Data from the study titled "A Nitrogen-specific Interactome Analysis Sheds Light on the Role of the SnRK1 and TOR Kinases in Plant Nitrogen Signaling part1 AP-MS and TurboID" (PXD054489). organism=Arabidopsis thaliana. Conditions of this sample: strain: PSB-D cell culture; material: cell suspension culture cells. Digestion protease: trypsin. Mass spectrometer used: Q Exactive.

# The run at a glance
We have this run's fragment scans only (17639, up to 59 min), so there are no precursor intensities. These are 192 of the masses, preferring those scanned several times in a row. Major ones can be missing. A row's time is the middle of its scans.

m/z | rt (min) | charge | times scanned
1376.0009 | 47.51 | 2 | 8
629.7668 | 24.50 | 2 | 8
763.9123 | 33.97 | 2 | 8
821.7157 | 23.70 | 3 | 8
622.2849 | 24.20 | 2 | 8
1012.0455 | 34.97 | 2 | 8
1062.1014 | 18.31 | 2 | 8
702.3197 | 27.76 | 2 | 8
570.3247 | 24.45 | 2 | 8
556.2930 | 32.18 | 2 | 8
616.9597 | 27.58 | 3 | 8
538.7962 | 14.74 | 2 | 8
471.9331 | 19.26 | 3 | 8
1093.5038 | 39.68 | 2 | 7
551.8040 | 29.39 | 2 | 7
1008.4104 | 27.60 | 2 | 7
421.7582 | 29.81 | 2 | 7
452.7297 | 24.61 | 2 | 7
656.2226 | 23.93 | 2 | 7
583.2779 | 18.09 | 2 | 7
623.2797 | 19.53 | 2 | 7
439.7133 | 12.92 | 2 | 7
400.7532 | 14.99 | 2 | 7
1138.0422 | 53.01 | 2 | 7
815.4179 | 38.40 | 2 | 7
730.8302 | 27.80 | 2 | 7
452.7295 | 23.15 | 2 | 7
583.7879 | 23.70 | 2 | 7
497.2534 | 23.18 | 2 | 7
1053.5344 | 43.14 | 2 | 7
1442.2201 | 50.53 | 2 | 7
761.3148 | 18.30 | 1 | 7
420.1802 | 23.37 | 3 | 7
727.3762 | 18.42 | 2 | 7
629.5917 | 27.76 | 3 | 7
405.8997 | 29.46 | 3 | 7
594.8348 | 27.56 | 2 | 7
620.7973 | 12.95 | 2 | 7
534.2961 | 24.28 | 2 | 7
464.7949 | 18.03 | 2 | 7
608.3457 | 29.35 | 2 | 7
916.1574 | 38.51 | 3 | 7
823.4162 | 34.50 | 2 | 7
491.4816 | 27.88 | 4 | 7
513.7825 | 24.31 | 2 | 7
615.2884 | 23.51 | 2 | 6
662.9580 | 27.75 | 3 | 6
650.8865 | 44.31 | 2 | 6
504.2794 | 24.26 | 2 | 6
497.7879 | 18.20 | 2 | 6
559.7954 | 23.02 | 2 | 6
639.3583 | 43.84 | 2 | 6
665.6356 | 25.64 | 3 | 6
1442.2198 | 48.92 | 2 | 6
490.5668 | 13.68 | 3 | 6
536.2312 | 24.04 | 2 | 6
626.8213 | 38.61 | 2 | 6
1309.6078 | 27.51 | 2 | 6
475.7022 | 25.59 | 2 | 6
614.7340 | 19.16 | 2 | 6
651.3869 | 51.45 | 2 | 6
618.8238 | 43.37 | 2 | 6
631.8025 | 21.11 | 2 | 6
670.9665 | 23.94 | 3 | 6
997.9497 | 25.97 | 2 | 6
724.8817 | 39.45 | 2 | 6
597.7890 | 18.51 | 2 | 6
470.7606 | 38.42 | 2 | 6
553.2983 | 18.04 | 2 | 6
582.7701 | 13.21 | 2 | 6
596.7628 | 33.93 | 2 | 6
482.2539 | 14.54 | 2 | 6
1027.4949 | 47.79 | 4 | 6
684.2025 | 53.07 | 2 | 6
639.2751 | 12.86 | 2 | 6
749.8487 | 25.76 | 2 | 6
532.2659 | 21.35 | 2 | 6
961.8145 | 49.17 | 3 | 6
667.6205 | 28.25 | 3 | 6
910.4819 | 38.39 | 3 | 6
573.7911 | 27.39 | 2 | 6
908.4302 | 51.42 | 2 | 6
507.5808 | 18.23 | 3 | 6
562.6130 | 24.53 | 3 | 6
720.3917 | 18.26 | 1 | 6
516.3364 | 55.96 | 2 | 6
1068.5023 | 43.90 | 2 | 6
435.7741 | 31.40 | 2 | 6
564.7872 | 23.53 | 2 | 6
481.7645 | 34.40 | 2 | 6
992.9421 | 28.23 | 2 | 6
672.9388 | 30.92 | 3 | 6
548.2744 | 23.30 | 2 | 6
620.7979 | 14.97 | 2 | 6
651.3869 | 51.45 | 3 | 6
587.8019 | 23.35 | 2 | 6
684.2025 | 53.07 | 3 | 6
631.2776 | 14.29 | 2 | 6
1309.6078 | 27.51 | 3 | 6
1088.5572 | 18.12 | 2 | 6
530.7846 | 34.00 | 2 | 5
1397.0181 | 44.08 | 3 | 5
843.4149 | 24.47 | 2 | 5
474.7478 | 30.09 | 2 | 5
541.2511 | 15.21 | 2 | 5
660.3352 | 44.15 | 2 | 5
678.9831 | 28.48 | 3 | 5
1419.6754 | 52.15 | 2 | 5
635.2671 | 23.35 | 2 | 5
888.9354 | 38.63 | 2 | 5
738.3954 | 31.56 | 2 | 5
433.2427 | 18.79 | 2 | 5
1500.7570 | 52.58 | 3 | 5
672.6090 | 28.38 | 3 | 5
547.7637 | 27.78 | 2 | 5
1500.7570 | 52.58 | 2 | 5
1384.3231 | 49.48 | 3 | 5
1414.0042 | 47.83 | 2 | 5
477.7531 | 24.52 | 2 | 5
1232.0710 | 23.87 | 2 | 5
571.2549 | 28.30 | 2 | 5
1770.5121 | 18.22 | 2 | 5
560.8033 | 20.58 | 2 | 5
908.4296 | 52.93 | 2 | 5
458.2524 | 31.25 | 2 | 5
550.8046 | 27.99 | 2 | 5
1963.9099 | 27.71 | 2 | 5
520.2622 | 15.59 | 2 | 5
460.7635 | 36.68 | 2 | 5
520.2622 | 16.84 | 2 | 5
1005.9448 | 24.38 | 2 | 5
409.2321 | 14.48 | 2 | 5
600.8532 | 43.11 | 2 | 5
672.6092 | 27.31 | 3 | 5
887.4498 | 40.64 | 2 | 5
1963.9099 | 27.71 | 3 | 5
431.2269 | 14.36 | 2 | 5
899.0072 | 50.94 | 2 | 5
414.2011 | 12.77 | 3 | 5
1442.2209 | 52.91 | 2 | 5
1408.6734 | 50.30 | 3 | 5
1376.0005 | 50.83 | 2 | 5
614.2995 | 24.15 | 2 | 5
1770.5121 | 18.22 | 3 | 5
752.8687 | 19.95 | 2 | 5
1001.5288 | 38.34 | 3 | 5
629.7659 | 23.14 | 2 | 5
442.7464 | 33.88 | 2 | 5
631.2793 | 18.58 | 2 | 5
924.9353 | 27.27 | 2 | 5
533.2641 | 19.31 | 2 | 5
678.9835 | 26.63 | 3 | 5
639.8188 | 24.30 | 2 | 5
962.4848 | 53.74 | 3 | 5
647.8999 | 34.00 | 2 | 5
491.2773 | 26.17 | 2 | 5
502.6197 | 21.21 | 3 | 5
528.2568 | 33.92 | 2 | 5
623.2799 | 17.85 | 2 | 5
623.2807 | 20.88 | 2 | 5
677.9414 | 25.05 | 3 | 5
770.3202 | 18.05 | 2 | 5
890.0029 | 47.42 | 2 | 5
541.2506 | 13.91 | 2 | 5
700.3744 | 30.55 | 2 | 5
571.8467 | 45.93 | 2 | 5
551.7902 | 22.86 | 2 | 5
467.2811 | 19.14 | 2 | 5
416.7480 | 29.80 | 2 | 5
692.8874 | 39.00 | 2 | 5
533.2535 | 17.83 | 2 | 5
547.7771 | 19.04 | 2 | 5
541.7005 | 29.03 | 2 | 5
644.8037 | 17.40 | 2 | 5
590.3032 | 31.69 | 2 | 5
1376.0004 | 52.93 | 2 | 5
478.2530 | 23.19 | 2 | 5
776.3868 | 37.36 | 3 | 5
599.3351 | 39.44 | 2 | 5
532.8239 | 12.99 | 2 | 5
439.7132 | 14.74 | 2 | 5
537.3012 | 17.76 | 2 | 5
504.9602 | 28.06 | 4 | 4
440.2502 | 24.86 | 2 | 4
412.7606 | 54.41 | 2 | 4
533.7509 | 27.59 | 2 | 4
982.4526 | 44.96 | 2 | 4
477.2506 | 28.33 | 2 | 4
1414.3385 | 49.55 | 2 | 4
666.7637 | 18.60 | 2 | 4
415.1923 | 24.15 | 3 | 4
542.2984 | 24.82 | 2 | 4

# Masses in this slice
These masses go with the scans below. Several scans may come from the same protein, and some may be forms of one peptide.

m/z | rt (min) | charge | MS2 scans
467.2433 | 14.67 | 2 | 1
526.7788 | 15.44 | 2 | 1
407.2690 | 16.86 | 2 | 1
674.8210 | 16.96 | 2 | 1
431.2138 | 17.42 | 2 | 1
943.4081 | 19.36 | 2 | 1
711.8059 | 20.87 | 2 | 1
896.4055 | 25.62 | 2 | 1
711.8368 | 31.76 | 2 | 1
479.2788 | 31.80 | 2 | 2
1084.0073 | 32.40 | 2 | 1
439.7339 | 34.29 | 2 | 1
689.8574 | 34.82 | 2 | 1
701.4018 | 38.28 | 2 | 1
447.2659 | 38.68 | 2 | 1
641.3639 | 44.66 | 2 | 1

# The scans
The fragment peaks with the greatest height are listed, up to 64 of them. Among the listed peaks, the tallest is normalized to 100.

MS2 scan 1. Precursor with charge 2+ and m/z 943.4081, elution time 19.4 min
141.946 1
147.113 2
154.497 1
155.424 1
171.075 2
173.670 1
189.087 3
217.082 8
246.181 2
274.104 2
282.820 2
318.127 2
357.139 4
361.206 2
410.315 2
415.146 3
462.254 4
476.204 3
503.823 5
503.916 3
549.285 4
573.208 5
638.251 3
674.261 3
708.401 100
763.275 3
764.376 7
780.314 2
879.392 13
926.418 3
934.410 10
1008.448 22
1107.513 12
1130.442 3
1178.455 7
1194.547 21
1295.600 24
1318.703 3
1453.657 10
Fragment annotation: 147.113 = y1 +K, 246.181 = y2 +V, 361.206 = y3 +D, 462.254 = y4 +T, 549.285 = y5 +S, 764.376 = y7 +TN, 879.392 = y8 +D, 1008.448 = y9 +E, 1107.513 = y10 +V, 1194.547 = y11 +S, 1295.600 = y12 +T, 1453.657 = y14 +GT, 217.082 = b2 +TD, 318.127 = b3 +T, 415.146 = b4-H2O, 573.208 = b6-H2O, 674.261 = b7-H2O, 189.087 = a2, 934.410 = p-H2O++, 274.104 = internal TDG
Proposed sequence: TDTDGTTSVEDTNSTDVK
Reliability: 99%
Not ruled out: none
From: Ubiquitin carboxyl-terminal hydrolase 8 (UBP8, Q9C585)

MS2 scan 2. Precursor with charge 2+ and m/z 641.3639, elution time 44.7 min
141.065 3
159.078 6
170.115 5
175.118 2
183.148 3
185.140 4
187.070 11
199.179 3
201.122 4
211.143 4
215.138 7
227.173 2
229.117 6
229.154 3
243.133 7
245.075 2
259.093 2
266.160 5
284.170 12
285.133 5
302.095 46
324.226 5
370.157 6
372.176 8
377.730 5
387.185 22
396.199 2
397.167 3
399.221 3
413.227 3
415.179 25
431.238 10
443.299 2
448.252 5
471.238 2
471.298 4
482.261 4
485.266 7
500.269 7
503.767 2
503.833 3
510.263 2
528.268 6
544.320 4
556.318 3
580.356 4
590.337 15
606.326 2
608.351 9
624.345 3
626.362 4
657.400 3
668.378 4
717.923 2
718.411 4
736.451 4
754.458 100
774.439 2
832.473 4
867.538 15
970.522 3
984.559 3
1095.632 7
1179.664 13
Fragment annotation: 284.170 = y2 +HK, 431.238 = y3 +F, 544.320 = y4 +I, 657.400 = y5 +L, 754.458 = y6 +P, 377.730 = y6++, 867.538 = y7 +I, 1095.632 = y9 +DL, 187.070 = b2 +GE, 302.095 = b3 +D, 415.179 = b4 +L, 528.268 = b5 +I, 266.160 = y2-H2O, 413.227 = y3-H2O, 397.167 = b4-H2O, 159.078 = a2, 387.185 = a4, 500.269 = a5, 183.148 = internal IP-CO, 199.179 = internal LI-CO, 201.122 = internal DL-CO, 211.143 = internal IP, 227.173 = internal LI, 229.117 = internal DL, 245.075 = internal ED, 285.133 = internal FH, 324.226 = internal LIP, 471.238 = internal EDLI, 608.351 = internal PLIFH
Proposed sequence: GEDLIPLIFHK
Reliability: 99%
Not ruled out: none
From: Peptidyl-prolyl cis-trans isomerase CYP65 (CYP65, Q9FJX0)

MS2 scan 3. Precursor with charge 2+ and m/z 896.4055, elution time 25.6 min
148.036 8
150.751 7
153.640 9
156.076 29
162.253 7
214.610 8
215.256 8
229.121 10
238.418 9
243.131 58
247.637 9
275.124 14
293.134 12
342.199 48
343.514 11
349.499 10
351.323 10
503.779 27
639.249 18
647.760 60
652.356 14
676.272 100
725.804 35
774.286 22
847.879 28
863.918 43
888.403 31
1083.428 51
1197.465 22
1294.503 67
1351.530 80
Fragment annotation: 156.076 = y1 +H, 293.134 = y2 +H, 774.286 = y7, 1083.428 = y10 +PPD, 1197.465 = y12 +GG, 1294.503 = y13 +P, 647.760 = y13++, 1351.530 = y14 +G, 676.272 = y14++, 725.804 = y15++ +V, 243.131 = b2 +LE, 342.199 = b3 +V, 652.356 = b7, 275.124 = y2-H2O
Proposed sequence: LEVVGPGGPPDGHGDDHH
Reliability: 99%
Not ruled out: none
From: Cytochrome c oxidase subunit 5b-2, mitochondrial (COX5B-2, Q9SSB8)

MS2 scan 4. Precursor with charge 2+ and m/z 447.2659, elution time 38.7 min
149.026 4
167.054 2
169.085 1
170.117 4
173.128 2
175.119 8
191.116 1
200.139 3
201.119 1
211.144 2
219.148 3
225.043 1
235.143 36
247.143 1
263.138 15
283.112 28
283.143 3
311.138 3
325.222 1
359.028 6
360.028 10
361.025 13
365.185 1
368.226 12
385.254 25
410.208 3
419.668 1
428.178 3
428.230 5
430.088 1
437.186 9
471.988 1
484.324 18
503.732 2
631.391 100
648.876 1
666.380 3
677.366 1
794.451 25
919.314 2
Fragment annotation: 175.119 = y1 +R, 385.254 = y3 +PL, 484.324 = y4 +V, 631.391 = y5 +F, 794.451 = y6 +Y, 263.138 = b2 +VY, 410.208 = b3 +F, 368.226 = y3-NH3, 235.143 = a2, 211.144 = internal PL, 219.148 = internal FV-CO, 247.143 = internal FV, 283.143 = internal YF-CO, 311.138 = internal YF
Proposed sequence: VYFVPLR
Reliability: 99%
Not ruled out: none
From: Ubiquitin carboxyl-terminal hydrolase 8 (UBP8, Q9C585)

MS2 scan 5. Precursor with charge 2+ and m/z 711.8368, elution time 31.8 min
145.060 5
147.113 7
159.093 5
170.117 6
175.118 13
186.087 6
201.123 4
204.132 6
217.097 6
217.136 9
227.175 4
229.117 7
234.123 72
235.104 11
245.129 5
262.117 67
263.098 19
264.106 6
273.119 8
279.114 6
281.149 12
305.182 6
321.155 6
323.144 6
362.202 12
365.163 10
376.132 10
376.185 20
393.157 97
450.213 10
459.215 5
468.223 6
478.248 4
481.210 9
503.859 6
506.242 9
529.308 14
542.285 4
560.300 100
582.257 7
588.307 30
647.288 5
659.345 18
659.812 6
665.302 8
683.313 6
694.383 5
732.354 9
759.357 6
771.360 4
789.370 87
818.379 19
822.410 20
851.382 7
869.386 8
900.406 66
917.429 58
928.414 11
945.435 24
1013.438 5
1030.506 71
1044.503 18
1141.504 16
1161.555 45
Fragment annotation: 147.113 = y1 +K, 204.132 = y2 +G, 305.182 = y3 +T, 362.202 = y4 +G, 560.300 = y6 +PT, 732.354 = y8 +GD, 789.370 = y9 +G, 917.429 = y10 +Q, 459.215 = y10++, 1030.506 = y11 +I, 1161.555 = y12 +M, 262.117 = b2 +NF, 393.157 = b3 +M, 506.242 = b4 +I, 542.285 = y6-H2O, 771.360 = y9-H2O, 900.406 = y10-NH3, 450.213 = y10-H2O++, 376.132 = b3-NH3, 234.123 = a2, 365.163 = a3, 478.248 = a4, 186.087 = internal QG, 217.136 = internal MI-CO, 245.129 = internal MI, 279.114 = internal FM
Proposed sequence: NFMIQGGDPTGTGK
Reliability: 99%
Not ruled out: none
From: Peptidyl-prolyl cis-trans isomerase CYP65 (CYP65, Q9FJX0)

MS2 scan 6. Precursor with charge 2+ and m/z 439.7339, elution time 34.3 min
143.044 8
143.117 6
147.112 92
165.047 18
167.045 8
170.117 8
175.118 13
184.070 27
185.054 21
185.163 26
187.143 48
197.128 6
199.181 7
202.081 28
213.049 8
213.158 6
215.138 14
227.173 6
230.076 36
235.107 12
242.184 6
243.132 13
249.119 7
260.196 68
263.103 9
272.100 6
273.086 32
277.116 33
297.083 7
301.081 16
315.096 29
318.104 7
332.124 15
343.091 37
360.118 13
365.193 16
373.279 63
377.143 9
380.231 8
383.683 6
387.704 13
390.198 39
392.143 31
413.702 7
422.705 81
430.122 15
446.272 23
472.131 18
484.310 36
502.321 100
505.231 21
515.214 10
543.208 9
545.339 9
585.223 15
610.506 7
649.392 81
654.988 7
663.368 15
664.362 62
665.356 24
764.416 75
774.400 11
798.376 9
Fragment annotation: 147.112 = y1 +K, 260.196 = y2 +I, 373.279 = y3 +L, 502.321 = y4 +E, 649.392 = y5 +F, 764.416 = y6 +D, 230.076 = b2 +ND, 377.143 = b3 +F, 242.184 = y2-H2O, 484.310 = y4-H2O, 213.049 = b2-NH3, 360.118 = b3-NH3, 202.081 = a2, 199.181 = internal LI-CO, 215.138 = internal EL-CO, 227.173 = internal LI, 235.107 = internal DF-CO, 243.132 = internal EL, 263.103 = internal DF, 277.116 = internal FE, 390.198 = internal FEL, 392.143 = internal DFE, 505.231 = internal DFEL
Proposed sequence: NDFELIK
Reliability: 99%
Not ruled out: none
From: Peptidyl-prolyl cis-trans isomerase CYP65 (CYP65, Q9FJX0)

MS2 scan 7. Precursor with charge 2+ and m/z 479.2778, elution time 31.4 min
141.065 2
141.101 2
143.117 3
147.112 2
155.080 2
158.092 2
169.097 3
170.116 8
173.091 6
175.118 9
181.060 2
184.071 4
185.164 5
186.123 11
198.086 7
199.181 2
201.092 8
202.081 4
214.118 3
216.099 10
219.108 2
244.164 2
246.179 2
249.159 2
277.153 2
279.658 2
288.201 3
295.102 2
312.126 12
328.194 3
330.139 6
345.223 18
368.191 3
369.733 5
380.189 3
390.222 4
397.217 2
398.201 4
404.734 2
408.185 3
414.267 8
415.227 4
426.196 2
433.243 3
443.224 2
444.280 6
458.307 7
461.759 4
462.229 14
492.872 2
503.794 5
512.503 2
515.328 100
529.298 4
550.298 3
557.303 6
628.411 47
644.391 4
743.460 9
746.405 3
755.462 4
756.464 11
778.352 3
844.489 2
Fragment annotation: 175.118 = y1 +R, 288.201 = y2 +L, 345.223 = y3 +G, 458.307 = y4 +I, 515.328 = y5 +G, 628.411 = y6 +I, 756.464 = y7 +Q, 202.081 = b3 +GGS, 330.139 = b4 +Q, 443.224 = b5 +I, 158.092 = y1-NH3, 328.194 = y3-NH3, 184.071 = b3-H2O, 312.126 = b4-H2O, 426.196 = b5-NH3, 415.227 = a5, 198.086 = internal SQ-H2O, 216.099 = internal SQ
Proposed sequence: GGSQIGIGLR
Reliability: 99%
Not ruled out: none
From: Protein OXIDATIVE STRESS 3 LIKE 6 (O3L6, Q945P6)

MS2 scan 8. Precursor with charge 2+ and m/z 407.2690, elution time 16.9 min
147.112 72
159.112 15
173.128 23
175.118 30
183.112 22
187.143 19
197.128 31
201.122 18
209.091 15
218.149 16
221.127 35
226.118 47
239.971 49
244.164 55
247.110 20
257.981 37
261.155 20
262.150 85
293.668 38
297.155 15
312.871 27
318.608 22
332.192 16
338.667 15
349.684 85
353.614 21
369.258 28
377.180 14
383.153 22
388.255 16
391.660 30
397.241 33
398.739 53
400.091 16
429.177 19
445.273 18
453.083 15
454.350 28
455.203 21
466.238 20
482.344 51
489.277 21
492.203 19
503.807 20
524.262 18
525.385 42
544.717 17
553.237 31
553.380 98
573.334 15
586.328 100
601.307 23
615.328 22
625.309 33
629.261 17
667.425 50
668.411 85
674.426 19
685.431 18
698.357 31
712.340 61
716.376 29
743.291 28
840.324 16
Fragment annotation: 147.112 = y1 +K, 261.155 = y2 +N, 332.192 = y3 +A, 445.273 = y4 +I, 369.258 = b3 +RLV, 482.344 = b4 +I, 553.380 = b5 +A, 667.425 = b6 +N, 454.350 = a4, 525.385 = a5
Proposed sequence: RLVIANK
Reliability: 85%
Not ruled out: none
From: Protein OXIDATIVE STRESS 3 LIKE 6 (O3L6, Q945P6)

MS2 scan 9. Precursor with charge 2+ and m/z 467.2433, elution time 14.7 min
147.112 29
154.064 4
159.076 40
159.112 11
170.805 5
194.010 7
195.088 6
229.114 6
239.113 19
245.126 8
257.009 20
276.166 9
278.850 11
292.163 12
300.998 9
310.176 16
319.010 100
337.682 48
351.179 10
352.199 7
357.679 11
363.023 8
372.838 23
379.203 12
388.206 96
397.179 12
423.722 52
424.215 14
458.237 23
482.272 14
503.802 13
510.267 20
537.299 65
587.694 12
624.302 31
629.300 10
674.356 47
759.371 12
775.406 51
Fragment annotation: 147.112 = y1 +K, 310.176 = y2 +Y, 424.215 = y3 +N, 537.299 = y4 +L, 674.356 = y5 +H, 337.682 = y5++, 775.406 = y6 +T, 388.206 = y6++, 423.722 = y7++ +A, 159.076 = b2 +SA, 397.179 = b4 +TH, 510.267 = b5 +L, 624.302 = b6 +N, 292.163 = y2-H2O, 379.203 = y6-H2O++, 482.272 = a5, 458.237 = p-H2O++, 239.113 = internal TH, 352.199 = internal THL
Proposed sequence: SATHLNYK
Reliability: 99%
Not ruled out: none
From: Peptidyl-prolyl cis-trans isomerase CYP65 (CYP65, Q9FJX0)

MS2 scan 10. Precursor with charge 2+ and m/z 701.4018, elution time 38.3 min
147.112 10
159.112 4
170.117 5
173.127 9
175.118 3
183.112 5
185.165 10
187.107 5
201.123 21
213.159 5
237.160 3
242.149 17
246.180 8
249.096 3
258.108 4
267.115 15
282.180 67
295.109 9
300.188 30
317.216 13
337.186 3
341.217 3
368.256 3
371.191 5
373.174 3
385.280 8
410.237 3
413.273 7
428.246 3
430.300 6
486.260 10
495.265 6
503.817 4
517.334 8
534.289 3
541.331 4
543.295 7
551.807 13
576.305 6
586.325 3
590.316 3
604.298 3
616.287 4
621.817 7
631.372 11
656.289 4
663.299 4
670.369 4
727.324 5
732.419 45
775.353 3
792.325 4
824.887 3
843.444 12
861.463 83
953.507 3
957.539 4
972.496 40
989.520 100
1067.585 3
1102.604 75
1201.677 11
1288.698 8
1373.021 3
Fragment annotation: 147.112 = y1 +K, 246.180 = y2 +V, 317.216 = y3 +A, 430.300 = y4 +L, 517.334 = y5 +S, 631.372 = y6 +N, 732.419 = y7 +T, 861.463 = y8 +E, 989.520 = y9 +Q, 495.265 = y9++, 1102.604 = y10 +L, 551.807 = y10++, 1201.677 = y11 +V, 1288.698 = y12 +S, 201.123 = b2 +LS, 300.188 = b3 +V, 413.273 = b4 +L, 541.331 = b5 +Q, 670.369 = b6 +E, 972.496 = b9 +TNS, 843.444 = y8-H2O, 486.260 = y9-H2O++, 543.295 = y10-NH3++, 183.112 = b2-H2O, 282.180 = b3-H2O, 173.127 = a2, 385.280 = a4, 159.112 = internal SV-CO, 185.165 = internal VL-CO, 187.107 = internal SV, 213.159 = internal VL, 242.149 = internal LQ, 258.108 = internal QE, 341.217 = internal VLQ, 371.191 = internal LQE, 428.246 = internal SVLQ
Proposed sequence: LSVLQETNSLAVK
Reliability: 99%
Not ruled out: none
From: Ubiquitin carboxyl-terminal hydrolase 8 (UBP8, Q9C585)

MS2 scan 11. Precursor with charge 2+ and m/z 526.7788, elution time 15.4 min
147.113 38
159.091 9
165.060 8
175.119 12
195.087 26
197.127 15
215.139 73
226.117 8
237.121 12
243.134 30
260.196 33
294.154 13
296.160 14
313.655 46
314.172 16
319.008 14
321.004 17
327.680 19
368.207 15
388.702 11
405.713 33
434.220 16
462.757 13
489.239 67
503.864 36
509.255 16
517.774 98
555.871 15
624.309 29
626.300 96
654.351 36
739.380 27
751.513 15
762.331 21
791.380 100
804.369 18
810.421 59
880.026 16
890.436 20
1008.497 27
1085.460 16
Fragment annotation: 147.113 = y1 +K, 489.239 = y6, 626.300 = y7 +H, 313.655 = y7++, 739.380 = y8 +L, 810.421 = y9 +A, 405.713 = y9++, 243.134 = b2 +EI, 314.172 = b3 +A, 296.160 = b3-H2O, 215.139 = a2, 517.774 = p-H2O++, 195.087 = internal HG
Proposed sequence: EIALHGGGGNK
Reliability: 98%
Not ruled out: none
From: Peptidyl-prolyl cis-trans isomerase CYP65 (CYP65, Q9FJX0)

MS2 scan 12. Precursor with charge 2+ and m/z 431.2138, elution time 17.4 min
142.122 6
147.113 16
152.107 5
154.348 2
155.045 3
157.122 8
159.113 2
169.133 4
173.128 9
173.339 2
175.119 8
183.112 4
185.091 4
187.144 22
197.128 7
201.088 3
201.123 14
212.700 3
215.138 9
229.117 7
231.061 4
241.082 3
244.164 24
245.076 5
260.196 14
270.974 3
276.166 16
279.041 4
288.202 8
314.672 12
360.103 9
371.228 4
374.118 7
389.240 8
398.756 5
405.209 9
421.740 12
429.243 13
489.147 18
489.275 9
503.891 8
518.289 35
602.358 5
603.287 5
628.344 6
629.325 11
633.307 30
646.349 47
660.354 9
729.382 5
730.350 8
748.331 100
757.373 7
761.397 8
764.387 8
Fragment annotation: 147.113 = y1 +K, 260.196 = y2 +L, 389.240 = y3 +E, 518.289 = y4 +E, 633.307 = y5 +D, 748.331 = y6 +D, 229.117 = b2 +ID, 371.228 = y3-H2O, 201.123 = a2, 360.103 = internal DDE, 374.118 = internal DEE, 489.147 = internal DDEE
Proposed sequence: IDDEELK
Reliability: 99%
Not ruled out: none
From: Peptidyl-prolyl cis-trans isomerase CYP65 (CYP65, Q9FJX0)

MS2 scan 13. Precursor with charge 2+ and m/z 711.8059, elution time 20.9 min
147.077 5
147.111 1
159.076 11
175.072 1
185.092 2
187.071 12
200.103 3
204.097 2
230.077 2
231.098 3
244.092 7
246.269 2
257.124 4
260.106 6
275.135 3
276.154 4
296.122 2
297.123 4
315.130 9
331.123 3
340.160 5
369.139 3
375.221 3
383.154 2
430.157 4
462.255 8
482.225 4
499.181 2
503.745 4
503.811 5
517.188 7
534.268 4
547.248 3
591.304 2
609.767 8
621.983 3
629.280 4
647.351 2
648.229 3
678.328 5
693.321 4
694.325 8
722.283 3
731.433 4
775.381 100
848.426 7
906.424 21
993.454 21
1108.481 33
Fragment annotation: 147.111 = y1 +K, 276.154 = y2 +E, 375.221 = y3 +V, 462.255 = y4 +S, 591.304 = y5 +E, 678.328 = y6 +S, 775.381 = y7 +P, 906.424 = y8 +M, 993.454 = y9 +S, 1108.481 = y10 +D, 187.071 = b2 +DA, 315.130 = b3 +Q, 430.157 = b4 +D, 517.188 = b5 +S, 648.229 = b6 +M, 609.767 = y11-H2O++, 297.123 = b3-H2O, 499.181 = b5-H2O, 159.076 = a2, 185.092 = internal PS, 200.103 = internal AQ, 244.092 = internal QD, 331.123 = internal QDS, 629.280 = internal PSESVE
Proposed sequence: DAQDSMPSESVEK
Reliability: 99%
Not ruled out: none
From: Ubiquitin carboxyl-terminal hydrolase 8 (UBP8, Q9C585)

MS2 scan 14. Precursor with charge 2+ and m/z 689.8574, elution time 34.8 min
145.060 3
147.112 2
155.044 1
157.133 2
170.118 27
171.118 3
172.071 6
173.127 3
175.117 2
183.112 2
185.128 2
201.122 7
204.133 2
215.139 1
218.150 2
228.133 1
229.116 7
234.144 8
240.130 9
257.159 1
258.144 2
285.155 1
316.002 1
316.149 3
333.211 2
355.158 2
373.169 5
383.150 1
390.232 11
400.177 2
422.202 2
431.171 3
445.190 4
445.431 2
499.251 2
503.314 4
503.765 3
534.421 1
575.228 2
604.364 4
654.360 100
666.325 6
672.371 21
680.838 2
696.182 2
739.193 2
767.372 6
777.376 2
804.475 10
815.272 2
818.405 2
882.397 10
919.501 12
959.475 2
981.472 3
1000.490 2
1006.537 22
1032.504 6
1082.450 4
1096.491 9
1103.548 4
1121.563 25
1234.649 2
Fragment annotation: 147.112 = y1 +K, 234.144 = y2 +S, 333.211 = y3 +V, 390.232 = y4 +G, 503.314 = y5 +I, 604.364 = y6 +T, 804.475 = y8 +IS, 919.501 = y9 +D, 1006.537 = y10 +S, 1121.563 = y11 +D, 1234.649 = y12 +L, 145.060 = b2 +GS, 258.144 = b3 +L, 373.169 = b4 +D, 575.228 = b6 +SD, 1103.548 = y11-H2O, 240.130 = b3-H2O, 355.158 = b4-H2O, 316.149 = internal SLD, 431.171 = internal LDSD
Proposed sequence: GSLDSDISTIGVSK
Reliability: 99%
Not ruled out: none
From: Peptidyl-prolyl cis-trans isomerase CYP65 (CYP65, Q9FJX0)
Probably co-isolated: GNIDVDTPFGAM(ox)K/2 at m/z 690.83, with 172.071 = b2, 285.155 = b3, 400.177 = b4, 422.202 = y4, 499.251 = b5, 666.325 = y6, 767.372 = y7, 882.397 = y8, 981.472 = y9, 1096.491 = y10

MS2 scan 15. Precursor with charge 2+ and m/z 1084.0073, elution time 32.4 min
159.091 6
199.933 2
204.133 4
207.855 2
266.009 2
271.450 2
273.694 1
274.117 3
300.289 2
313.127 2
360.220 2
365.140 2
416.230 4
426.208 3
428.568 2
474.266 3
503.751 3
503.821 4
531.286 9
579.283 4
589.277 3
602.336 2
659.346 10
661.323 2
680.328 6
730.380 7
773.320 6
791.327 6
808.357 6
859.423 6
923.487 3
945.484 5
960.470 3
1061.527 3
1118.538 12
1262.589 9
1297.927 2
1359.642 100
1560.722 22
Fragment annotation: 204.133 = y2 +GK, 360.220 = y4 +GV, 474.266 = y6 +GG, 531.286 = y7 +G, 659.346 = y9 +GA, 730.380 = y10 +A, 859.423 = y11 +E, 960.470 = y12 +T, 1061.527 = y13 +T, 1118.538 = y14 +G, 1262.589 = y16 +GS, 1359.642 = y17 +P, 680.328 = y17++, 1560.722 = y19 +SN, 808.357 = b7, 426.208 = b4-H2O, 589.277 = b5-H2O, 791.327 = b7-NH3, 274.117 = internal SW, 159.091 = immonium W
Proposed sequence: IGSWYSNPGSGTTEAGAGGGGVGK
Reliability: 99%
Not ruled out: none
From: Peptidyl-prolyl cis-trans isomerase CYP65 (CYP65, Q9FJX0)

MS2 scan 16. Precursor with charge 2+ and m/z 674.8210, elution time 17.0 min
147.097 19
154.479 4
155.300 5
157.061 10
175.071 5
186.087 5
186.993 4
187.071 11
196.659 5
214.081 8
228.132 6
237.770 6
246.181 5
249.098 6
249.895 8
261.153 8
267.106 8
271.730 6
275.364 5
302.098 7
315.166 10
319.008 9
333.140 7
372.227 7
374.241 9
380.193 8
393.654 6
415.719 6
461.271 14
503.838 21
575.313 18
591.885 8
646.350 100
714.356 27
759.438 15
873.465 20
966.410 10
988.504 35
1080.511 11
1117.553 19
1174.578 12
Fragment annotation: 246.181 = y2 +VK, 374.241 = y3 +Q, 461.271 = y4 +S, 575.313 = y5 +N, 646.350 = y6 +A, 759.438 = y7 +I, 988.504 = y9 +DN, 1117.553 = y10 +E, 1174.578 = y11 +G, 175.071 = b2 +SS, 315.166 = y6-NH3++, 157.061 = b2-H2O, 214.081 = b3-H2O, 186.087 = internal AN, 187.071 = internal GE, 228.132 = internal NI, 302.098 = internal GED
Proposed sequence: SSGEDNIANSQVK
Reliability: 99%
Not ruled out: none
From: Protein PAL OF QUIRKY (POQ, Q9LF06)

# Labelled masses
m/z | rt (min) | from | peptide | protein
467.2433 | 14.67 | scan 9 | SATHLNYK | CYP65
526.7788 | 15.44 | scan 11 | EIALHGGGGNK | CYP65
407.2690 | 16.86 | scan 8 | RLVIANK | O3L6
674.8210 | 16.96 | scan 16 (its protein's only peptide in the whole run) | SSGEDNIANSQVK | POQ (rests on one peptide)
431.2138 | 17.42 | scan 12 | IDDEELK | CYP65
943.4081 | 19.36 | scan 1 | TDTDGTTSVEDTNSTDVK | UBP8
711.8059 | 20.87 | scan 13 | DAQDSMPSESVEK | UBP8
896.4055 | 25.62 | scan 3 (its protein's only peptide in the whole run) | LEVVGPGGPPDGHGDDHH | COX5B-2 (rests on one peptide)
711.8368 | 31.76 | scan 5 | NFMIQGGDPTGTGK | CYP65
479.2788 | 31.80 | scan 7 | GGSQIGIGLR | O3L6
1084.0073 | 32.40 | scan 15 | IGSWYSNPGSGTTEAGAGGGGVGK | CYP65
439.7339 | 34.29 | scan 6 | NDFELIK | CYP65
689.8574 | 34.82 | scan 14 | GSLDSDISTIGVSK | CYP65
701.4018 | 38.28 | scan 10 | LSVLQETNSLAVK | UBP8
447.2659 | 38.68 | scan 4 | VYFVPLR | UBP8
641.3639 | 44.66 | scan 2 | GEDLIPLIFHK | CYP65

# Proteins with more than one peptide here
- Scans 1, 4, 10 and 13: 4 peptides of Ubiquitin carboxyl-terminal hydrolase 8 (UBP8, Q9C585). These scans cover residues 26-32, 36-48, 147-159 and 629-646 of its 871 residues.
- Scans 2, 5, 6, 9, 11, 12, 14 and 15: 8 peptides of Peptidyl-prolyl cis-trans isomerase CYP65 (CYP65, Q9FJX0). These scans cover residues 85-95, 181-187, 217-227, 329-335, 391-404, 450-457, 526-549 and 564-577 of its 595 residues.
- Scans 7 and 8: 2 peptides of Protein OXIDATIVE STRESS 3 LIKE 6 (O3L6, Q945P6). These scans cover residues 43-52 and 147-153 of its 245 residues.